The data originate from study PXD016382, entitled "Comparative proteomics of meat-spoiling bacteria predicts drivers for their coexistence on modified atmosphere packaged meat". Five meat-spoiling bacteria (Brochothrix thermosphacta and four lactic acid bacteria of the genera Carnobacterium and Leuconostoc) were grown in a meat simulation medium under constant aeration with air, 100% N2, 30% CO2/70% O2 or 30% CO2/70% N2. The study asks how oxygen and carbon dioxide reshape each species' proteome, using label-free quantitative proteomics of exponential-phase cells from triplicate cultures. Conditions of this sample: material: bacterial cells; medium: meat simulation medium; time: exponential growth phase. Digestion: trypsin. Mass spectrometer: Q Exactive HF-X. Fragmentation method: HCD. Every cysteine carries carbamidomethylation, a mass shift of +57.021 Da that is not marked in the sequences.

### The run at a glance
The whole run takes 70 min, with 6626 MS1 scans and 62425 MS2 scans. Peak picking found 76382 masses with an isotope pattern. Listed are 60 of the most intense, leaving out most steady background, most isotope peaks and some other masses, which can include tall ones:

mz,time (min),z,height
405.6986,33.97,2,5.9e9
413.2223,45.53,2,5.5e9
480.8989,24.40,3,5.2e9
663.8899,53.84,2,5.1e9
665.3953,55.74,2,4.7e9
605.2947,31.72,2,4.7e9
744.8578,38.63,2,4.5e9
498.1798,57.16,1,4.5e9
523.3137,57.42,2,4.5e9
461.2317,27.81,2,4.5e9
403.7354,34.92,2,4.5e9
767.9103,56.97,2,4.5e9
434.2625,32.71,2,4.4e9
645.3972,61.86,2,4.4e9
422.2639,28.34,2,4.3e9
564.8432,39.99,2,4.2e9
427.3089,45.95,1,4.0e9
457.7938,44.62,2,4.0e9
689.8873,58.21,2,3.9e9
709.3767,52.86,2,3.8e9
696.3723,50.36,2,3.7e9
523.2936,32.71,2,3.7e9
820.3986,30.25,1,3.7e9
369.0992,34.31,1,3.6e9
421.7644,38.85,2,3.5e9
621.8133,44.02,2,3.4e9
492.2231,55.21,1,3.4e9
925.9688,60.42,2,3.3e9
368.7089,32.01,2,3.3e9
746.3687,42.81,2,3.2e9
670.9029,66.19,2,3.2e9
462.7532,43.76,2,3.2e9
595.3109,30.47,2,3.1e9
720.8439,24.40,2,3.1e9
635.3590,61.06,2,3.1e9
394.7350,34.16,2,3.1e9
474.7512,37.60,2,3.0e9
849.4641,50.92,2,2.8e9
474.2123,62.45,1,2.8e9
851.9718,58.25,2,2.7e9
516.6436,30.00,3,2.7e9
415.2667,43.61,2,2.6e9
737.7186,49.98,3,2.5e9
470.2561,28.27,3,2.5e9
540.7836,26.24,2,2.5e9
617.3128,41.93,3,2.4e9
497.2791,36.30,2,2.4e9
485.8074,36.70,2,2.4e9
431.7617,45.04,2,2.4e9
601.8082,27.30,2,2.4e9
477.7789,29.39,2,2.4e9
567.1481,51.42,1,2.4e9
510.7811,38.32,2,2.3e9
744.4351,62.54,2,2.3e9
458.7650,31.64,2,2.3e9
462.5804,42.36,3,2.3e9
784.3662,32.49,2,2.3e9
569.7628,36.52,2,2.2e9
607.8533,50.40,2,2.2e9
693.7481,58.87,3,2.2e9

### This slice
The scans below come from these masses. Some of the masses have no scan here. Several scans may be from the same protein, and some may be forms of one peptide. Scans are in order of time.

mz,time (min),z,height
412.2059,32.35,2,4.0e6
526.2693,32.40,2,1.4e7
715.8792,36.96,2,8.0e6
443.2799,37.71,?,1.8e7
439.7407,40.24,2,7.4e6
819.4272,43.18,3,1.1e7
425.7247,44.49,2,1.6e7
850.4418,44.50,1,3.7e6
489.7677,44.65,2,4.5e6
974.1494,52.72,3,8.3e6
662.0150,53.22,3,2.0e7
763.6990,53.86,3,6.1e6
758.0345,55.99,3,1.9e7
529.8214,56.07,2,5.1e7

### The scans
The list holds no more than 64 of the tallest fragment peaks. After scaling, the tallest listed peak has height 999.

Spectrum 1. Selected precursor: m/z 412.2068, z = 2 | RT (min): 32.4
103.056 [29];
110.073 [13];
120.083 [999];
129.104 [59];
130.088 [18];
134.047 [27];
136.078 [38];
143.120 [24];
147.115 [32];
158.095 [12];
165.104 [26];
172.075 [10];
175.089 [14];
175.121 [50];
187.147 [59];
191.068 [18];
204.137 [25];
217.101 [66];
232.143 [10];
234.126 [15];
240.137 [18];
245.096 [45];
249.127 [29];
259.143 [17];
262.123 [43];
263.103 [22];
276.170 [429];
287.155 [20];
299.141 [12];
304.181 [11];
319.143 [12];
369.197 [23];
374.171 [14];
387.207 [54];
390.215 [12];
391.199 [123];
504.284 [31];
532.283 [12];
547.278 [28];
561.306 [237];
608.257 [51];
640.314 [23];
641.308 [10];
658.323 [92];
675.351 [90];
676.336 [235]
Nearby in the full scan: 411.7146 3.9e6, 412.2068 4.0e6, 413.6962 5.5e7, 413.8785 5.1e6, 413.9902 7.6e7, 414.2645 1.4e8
Peak assignments:
  175.12 y1
  276.17 y2
  391.20 y3
  504.28 y4
  561.31 y5
  676.34 y6
  263.10 b2
  158.10 y1-17
  259.14 y2-17
  374.17 y3-17
  658.32 y6-18
  245.10 b2-18
  120.08 imm(F)
Peptide: FN[+0.9840]GIDTR (fairly high); else FNGIDTR isolated at M+1 (very low)
The extra dalton could be deamidation or an isotope peak.

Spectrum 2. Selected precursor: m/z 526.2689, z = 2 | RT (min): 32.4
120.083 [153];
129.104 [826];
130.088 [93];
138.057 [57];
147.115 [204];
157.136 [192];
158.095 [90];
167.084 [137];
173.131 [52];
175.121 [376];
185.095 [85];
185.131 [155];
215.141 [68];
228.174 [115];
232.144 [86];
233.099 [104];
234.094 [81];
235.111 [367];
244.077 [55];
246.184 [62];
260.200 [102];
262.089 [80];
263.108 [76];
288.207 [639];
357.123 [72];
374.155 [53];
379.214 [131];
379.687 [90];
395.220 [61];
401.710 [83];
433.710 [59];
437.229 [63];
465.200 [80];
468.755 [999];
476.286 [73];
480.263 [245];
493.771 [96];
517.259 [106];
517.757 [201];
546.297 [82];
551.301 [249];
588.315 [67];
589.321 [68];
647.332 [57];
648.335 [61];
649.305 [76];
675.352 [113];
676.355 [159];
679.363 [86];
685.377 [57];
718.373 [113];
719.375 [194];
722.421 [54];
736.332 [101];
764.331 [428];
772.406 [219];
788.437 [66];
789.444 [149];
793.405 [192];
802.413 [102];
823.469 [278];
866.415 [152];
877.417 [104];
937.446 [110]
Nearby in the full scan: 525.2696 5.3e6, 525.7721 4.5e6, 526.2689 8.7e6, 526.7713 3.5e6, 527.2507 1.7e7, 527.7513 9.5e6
Peak assignments:
  175.12 y1
  288.21 y2
  546.30 y4
  395.22 y6^2+
  468.76 y7^2+
  263.11 b2
  764.33 b6
  877.42 b7
  158.10 y1-17
  685.38 y5-17
  772.41 y6-17
  374.16 b6-17^2+
  235.11 a2
  736.33 a6
  517.26 parent-18^2+
  517.76 parent-17^2+
  120.08 imm(F)
Peptide: DFSREELR (high)
Probably mixed in: EMNQATFGR (2+), giving y2 232.14, y3 379.21, y4 480.26, y5 551.30, y6 679.36, y7 793.41

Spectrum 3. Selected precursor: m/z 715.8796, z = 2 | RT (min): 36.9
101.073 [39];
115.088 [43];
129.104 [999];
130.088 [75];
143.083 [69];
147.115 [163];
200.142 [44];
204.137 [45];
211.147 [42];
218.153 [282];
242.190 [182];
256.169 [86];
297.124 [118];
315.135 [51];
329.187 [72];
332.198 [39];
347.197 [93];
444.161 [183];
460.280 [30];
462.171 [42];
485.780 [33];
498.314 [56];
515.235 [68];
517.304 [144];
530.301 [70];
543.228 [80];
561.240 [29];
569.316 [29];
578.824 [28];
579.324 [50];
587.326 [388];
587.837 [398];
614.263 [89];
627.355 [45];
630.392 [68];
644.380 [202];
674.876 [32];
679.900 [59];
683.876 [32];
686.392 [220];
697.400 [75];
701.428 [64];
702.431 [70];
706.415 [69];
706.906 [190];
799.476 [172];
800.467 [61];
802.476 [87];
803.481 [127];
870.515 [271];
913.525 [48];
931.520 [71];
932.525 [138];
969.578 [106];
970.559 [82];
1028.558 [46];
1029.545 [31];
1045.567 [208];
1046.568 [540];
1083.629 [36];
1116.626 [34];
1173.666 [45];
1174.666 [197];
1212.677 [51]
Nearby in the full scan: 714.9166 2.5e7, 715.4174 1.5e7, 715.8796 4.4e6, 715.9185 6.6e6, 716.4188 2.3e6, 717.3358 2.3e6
Peak assignments:
  147.12 y1
  204.14 y2
  332.20 y4
  530.30 y6
  587.33 y7
  686.39 y8
  799.48 y9
  870.52 y10
  969.58 y11
  1116.63 y12
  315.14 b3
  462.17 b4
  561.24 b5
  129.10 y1-18
  130.09 y1-17
  569.32 y7-18
  297.12 b3-18
  444.16 b4-18
  543.23 b5-18
  614.26 b6-18
  683.88 parent-64^2+
  101.07 imm(Q)
Peptide: EGQM[+15.9949]VAIVGPTGAGK (high)

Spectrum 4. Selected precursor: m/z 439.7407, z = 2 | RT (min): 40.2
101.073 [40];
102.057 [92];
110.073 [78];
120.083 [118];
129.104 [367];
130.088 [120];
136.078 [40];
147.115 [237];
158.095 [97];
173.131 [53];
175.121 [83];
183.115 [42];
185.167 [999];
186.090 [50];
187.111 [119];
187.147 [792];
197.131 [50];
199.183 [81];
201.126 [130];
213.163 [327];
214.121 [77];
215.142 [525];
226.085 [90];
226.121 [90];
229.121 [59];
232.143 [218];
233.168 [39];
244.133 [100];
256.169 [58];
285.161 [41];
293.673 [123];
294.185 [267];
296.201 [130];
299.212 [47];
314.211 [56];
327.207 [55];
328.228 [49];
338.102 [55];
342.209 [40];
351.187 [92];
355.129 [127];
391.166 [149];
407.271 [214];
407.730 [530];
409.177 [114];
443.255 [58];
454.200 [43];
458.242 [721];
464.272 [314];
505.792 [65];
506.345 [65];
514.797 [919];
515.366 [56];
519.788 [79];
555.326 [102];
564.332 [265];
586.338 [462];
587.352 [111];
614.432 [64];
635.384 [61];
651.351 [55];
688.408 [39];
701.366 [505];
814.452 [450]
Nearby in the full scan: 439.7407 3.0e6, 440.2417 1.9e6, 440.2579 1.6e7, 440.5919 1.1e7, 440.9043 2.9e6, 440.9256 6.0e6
Peak assignments:
  147.12 y1
  294.19 y2
  407.27 y3
  635.38 y5
  130.09 y1-17
  226.09 b2-18
  355.13 b3-18
  454.20 b4-18
  102.06 a1
  120.08 imm(F)
Peptide: ENEVLFK (low)

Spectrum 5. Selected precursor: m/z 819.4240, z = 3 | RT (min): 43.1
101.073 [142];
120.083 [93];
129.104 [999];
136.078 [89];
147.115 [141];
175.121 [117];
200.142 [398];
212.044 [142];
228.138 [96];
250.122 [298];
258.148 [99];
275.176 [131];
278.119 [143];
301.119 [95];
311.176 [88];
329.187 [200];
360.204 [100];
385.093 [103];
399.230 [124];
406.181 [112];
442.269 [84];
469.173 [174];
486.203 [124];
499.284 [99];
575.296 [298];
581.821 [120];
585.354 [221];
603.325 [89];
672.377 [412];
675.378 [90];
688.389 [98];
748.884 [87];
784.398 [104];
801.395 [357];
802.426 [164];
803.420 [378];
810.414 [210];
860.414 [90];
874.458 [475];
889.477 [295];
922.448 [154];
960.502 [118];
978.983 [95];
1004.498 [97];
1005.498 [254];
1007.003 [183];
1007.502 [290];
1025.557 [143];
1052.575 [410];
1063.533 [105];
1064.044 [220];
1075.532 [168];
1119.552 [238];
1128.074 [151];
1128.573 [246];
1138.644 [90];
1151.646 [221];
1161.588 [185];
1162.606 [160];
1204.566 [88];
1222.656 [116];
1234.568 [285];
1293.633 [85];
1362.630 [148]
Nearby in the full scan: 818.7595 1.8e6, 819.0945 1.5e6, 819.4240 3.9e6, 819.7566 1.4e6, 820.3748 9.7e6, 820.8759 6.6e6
Peak assignments:
  175.12 y1
  360.20 y3
  575.30 y5
  688.39 y6
  802.43 y7
  960.50 y9
  1075.53 y10
  1204.57 y11
  1025.56 b9
  1138.64 b10
  748.88 b13^2+
  784.40 b14^2+
  101.07 imm(Q)
  136.08 imm(Y)
Peptide: KLPHGYDTILNEDASNISQGQR (fairly high)
Probably mixed in: NYQDNMAMSPEAIR (2+), giving b2 278.12, b3 406.18, y6 672.38, y7 803.42, y8 874.46, y9 1005.50, y10 1119.55, y11 1234.57, y12 1362.63

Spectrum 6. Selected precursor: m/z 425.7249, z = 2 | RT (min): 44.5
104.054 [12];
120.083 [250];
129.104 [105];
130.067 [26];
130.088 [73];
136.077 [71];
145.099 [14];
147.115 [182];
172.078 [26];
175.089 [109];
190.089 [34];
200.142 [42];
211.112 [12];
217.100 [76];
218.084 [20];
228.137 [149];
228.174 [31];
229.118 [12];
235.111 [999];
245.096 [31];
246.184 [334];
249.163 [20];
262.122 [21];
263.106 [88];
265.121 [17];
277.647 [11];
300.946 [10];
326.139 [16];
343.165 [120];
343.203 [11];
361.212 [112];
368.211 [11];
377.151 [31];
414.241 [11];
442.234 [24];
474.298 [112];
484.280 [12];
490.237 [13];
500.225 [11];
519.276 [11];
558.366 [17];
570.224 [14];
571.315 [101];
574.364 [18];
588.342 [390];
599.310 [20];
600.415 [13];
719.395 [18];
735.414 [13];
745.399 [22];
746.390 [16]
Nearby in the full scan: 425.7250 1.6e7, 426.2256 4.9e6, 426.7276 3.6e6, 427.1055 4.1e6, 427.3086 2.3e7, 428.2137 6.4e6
Peak assignments:
  147.12 y1
  246.18 y2
  361.21 y3
  474.30 y4
  588.34 y5
  735.41 y6
  368.21 y6^2+
  263.11 b2
  377.15 b3
  490.24 b4
  129.10 y1-18
  130.09 y1-17
  228.17 y2-18
  343.20 y3-18
  571.32 y5-17
  245.10 b2-18
  235.11 a2
  200.14 internal-NL-28
  228.14 internal-NL
  262.12 internal-FN
  343.17 internal-NLD
  442.23 internal-NLDV
  120.08 imm(F)
Peptide: DFNLDVK (high)

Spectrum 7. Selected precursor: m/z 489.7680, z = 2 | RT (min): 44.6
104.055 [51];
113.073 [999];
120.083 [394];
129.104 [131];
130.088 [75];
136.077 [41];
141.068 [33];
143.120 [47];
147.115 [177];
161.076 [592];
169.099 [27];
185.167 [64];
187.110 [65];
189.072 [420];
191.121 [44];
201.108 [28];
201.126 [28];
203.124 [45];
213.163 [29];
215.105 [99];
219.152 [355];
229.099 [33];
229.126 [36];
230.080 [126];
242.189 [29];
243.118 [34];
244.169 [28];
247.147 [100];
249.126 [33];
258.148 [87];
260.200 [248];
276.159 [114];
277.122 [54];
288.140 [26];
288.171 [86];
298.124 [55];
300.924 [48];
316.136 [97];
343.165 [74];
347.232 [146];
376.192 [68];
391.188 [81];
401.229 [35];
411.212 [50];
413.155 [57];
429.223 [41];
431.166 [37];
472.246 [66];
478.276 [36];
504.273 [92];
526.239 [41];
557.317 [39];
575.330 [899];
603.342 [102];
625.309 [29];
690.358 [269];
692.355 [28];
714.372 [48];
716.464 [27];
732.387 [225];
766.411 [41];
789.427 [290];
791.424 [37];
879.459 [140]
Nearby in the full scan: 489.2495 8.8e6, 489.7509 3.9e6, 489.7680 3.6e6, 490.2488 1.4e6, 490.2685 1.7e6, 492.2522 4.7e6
Peak assignments:
  147.12 y1
  276.16 y2
  391.19 y3
  504.27 y4
  603.34 y5
  732.39 y6
  879.46 y7
  247.15 b2
  376.19 b3
  129.10 y1-18
  130.09 y1-17
  258.15 y2-18
  714.37 y6-18
  219.15 a2
  120.08 imm(F)
Peptide: VFEVLDEK (high)
Probably mixed in: GMVDPMSIK (2+), giving b2 189.07, y2 260.20, b3 288.14, y3 347.23, y4 478.28, y5 575.33, y6 690.36, y7 789.43

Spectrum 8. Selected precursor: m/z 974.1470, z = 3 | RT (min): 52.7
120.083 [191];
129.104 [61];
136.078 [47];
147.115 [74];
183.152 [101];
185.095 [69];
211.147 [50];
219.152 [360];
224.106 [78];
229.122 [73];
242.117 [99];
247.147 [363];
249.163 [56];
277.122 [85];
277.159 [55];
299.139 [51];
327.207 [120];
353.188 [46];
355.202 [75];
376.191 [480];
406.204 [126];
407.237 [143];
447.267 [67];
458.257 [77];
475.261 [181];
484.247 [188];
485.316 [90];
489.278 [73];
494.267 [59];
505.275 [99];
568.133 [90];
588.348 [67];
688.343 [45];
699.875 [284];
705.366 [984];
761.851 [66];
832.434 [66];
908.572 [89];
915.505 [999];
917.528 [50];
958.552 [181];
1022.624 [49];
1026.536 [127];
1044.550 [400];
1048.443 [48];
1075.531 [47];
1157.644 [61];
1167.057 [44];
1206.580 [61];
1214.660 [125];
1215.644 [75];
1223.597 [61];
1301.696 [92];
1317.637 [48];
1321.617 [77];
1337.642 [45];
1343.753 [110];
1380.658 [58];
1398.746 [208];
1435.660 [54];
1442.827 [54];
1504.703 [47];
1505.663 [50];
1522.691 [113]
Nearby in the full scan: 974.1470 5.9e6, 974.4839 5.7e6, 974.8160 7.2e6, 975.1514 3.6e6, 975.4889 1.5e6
Compared with scan 7, the neutral mass is about 1941.90 Da heavier. Shared peaks include that scan's b2, b3 and y1.
Peak assignments:
  147.12 y1
  407.24 y3
  494.27 y4
  705.37 y6
  353.19 y6^2+
  915.51 y8
  458.26 y8^2+
  1044.55 y9
  1157.64 y10
  1214.66 y11
  1301.70 y12
  1398.75 y13
  699.88 y13^2+
  1167.06 y21^2+
  1223.60 y22^2+
  1337.64 y24^2+
  247.15 b2
  376.19 b3
  475.26 b4
  588.35 b5
  1206.58 b10
  1321.62 b11
  1435.66 b12
  1522.69 b13
  761.85 b13^2+
  129.10 y1-18
  688.34 y6-17
  1026.54 y9-18
  1505.66 b13-17
  219.15 a2
  447.27 a4
  183.15 internal-PI-28
  185.10 internal-SP
  211.15 internal-PI
  224.11 internal-PSG-18
  229.12 internal-EV
  242.12 internal-PSG
  277.12 internal-FE
  299.14 internal-NSP
  355.20 internal-PSGI
  484.25 internal-PSGIE
  489.28 internal-FEVL
  120.08 imm(F)
  136.08 imm(Y)
Peptide: VFEVLDEKDMDNSPSGIEPIPNSPYK (high)

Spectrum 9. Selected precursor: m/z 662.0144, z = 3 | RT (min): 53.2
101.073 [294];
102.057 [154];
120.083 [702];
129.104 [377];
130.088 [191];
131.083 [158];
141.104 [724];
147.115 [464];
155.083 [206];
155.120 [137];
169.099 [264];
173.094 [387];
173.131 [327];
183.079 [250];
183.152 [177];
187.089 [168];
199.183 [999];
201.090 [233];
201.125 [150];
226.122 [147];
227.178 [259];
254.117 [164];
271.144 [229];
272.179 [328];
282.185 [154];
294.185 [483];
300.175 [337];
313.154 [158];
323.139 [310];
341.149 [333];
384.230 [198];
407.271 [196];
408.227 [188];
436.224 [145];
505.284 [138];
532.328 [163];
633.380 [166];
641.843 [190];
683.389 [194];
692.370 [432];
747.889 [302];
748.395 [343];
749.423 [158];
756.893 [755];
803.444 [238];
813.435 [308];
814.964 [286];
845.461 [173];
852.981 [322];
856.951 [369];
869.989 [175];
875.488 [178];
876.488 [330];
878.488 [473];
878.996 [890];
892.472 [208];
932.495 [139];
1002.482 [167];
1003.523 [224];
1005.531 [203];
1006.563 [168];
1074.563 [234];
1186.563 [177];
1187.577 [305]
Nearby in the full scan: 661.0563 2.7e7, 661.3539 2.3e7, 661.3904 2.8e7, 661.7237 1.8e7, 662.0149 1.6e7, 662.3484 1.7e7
Peak assignments:
  147.12 y1
  294.19 y2
  407.27 y3
  749.42 y6
  1006.56 y8
  641.84 y10^2+
  692.37 y11^2+
  756.89 y12^2+
  813.44 y13^2+
  856.95 y14^2+
  892.47 y15^2+
  201.09 b2
  129.10 y1-18
  130.09 y1-17
  747.89 y12-18^2+
  183.08 b2-18
  254.12 b3-18
  341.15 b4-18
  102.06 a1
  173.09 a2
  120.08 imm(F)
  748.40 y12-18^2+ iso1
Peptide: EAASIETFEKENEVLFK (high)

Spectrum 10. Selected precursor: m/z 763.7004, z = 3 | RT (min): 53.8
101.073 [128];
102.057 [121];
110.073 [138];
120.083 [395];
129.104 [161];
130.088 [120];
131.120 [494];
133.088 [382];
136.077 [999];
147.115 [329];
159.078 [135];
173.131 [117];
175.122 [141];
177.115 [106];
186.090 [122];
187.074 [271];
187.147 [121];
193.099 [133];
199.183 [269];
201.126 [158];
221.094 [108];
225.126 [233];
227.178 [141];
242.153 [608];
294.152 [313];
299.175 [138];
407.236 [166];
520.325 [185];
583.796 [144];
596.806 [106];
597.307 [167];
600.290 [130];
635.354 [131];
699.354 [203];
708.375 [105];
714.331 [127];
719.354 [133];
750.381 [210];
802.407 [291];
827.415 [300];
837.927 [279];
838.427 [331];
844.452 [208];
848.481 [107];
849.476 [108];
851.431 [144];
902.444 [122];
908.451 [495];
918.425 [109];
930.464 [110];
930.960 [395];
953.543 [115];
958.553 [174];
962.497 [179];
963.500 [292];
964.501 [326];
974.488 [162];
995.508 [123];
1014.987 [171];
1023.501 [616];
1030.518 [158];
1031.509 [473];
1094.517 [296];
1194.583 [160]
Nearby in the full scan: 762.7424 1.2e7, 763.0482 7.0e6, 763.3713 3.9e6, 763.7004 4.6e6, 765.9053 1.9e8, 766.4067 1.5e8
Peak assignments:
  147.12 y1
  294.15 y2
  407.24 y3
  520.33 y4
  635.35 y5
  750.38 y6
  851.43 y7
  908.45 y8
  1094.52 y10
  201.13 b2
  600.29 b5
  699.35 b6
  827.42 b7
  974.49 b8
  1031.51 b9
  1194.58 b10
  129.10 y1-18
  130.09 y1-17
  844.45 y8-64
  1030.52 y10-64
  173.13 a2
  101.07 imm(Q)
  102.06 imm(E)
  110.07 imm(H)
  120.08 imm(F)
  136.08 imm(Y)
Peptide: ISFDHVQFGYGEGTDDLLM[+15.9949]K isolated at M+1 (high)

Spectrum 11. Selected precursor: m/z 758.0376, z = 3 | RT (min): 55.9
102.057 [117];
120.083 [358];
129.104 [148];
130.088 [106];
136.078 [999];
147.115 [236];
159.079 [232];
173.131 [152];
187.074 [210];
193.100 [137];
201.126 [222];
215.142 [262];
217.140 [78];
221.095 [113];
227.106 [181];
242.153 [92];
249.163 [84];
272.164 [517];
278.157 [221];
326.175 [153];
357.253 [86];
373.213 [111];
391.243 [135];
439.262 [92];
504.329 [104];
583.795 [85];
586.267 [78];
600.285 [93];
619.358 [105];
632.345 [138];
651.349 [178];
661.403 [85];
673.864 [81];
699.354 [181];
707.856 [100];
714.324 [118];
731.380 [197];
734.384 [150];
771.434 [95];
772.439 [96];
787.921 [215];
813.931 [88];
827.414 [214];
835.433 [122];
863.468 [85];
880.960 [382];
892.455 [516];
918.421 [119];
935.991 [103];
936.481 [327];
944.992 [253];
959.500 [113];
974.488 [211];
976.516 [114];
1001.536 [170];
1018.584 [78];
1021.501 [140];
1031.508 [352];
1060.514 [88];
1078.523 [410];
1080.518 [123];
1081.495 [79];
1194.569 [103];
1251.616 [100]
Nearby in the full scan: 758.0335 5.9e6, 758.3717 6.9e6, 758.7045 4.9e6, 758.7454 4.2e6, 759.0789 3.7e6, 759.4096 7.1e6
Peak assignments:
  147.12 y1
  278.16 y2
  391.24 y3
  504.33 y4
  619.36 y5
  734.38 y6
  835.43 y7
  892.46 y8
  1021.50 y9
  1078.52 y10
  201.13 b2
  600.29 b5
  699.35 b6
  827.41 b7
  974.49 b8
  1031.51 b9
  1194.57 b10
  129.10 y1-18
  130.09 y1-17
  1060.51 y10-18
  173.13 a2
  159.08 internal-GT
  187.07 internal-GE
  193.10 internal-GY-28
  221.10 internal-GY
  102.06 imm(E)
  120.08 imm(F)
  136.08 imm(Y)
Peptide: ISFDHVQFGYGEGTDDLLMK (high)

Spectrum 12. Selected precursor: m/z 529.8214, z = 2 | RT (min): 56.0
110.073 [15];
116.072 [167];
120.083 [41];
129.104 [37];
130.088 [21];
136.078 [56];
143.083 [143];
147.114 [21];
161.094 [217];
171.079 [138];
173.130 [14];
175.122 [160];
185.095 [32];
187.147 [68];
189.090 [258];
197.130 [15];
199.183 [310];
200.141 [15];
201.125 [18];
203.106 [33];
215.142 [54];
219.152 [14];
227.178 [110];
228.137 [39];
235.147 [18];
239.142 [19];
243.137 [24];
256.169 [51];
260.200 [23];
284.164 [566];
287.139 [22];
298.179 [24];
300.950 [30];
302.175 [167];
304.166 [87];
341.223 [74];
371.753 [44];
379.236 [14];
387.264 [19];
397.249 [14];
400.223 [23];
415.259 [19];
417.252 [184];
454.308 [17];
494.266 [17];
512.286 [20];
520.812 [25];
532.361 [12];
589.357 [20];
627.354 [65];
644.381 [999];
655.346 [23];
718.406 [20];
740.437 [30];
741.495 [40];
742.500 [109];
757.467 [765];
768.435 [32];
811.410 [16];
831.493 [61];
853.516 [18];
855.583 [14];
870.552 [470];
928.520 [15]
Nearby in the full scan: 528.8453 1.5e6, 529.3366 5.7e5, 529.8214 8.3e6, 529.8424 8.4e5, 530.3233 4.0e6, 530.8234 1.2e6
Peak assignments:
  175.12 y1
  304.17 y2
  417.25 y3
  644.38 y5
  757.47 y6
  379.24 y6^2+
  870.55 y7
  189.09 b2
  302.18 b3
  415.26 b4
  287.14 y2-17
  400.22 y3-17
  627.35 y5-17
  740.44 y6-17
  171.08 b2-18
  284.16 b3-18
  397.25 b4-18
  161.09 a2
  387.26 a4
  520.81 parent-18^2+
  187.15 internal-TL-28
  197.13 internal-TL-18
  199.18 internal-LI-28
  200.14 internal-IN-28
  215.14 internal-TL
  227.18 internal-LI
  228.14 internal-IN
  243.14 internal-LE
  341.22 internal-LIN
  454.31 internal-LINL
Peptide: STLINLLER (high)

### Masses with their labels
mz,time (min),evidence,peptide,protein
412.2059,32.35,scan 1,FN[+0.9840]GIDTR,ABC transporter ATP-binding protein (A0AAW9JUH4)
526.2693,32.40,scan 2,DFSREELR,ABC transporter ATP-binding protein (A0AAW9JUH4)
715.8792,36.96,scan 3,EGQM[+15.9949]VAIVGPTGAGK,ABC transporter ATP-binding protein (A0AAW9JUH4)
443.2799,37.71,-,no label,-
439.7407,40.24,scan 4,ENEVLFK (uncertain),"ABC transporter ATP-binding protein (A0AAW9JUH4), if the peptide is right"
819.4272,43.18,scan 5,KLPHGYDTILNEDASNISQGQR,ABC transporter ATP-binding protein (A0AAW9JUH4)
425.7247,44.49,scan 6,DFNLDVK,ABC transporter ATP-binding protein (A0AAW9JUH4)
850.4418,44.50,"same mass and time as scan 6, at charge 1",DFNLDVK,ABC transporter ATP-binding protein (A0AAW9JUH4)
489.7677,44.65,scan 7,VFEVLDEK,ABC transporter ATP-binding protein (A0AAW9JUH4)
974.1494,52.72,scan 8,VFEVLDEKDMDNSPSGIEPIPNSPYK,ABC transporter ATP-binding protein (A0AAW9JUH4)
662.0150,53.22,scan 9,EAASIETFEKENEVLFK,ABC transporter ATP-binding protein (A0AAW9JUH4)
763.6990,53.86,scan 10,ISFDHVQFGYGEGTDDLLM[+15.9949]K isolated at M+1,ABC transporter ATP-binding protein (A0AAW9JUH4)
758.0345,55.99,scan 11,ISFDHVQFGYGEGTDDLLMK,ABC transporter ATP-binding protein (A0AAW9JUH4)
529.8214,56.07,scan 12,STLINLLER,ABC transporter ATP-binding protein (A0AAW9JUH4)

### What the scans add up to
- Scans 1, 2, 3, 5, 6, 7, 8, 9, 10, 11 and 12: 10 peptides of ABC transporter ATP-binding protein (RAK27_01380, A0AAW9JUH4). These scans cover residues 266-282, 361-437, 448-462 and 511-532 of its 632 residues. Scan 4 may belong here too.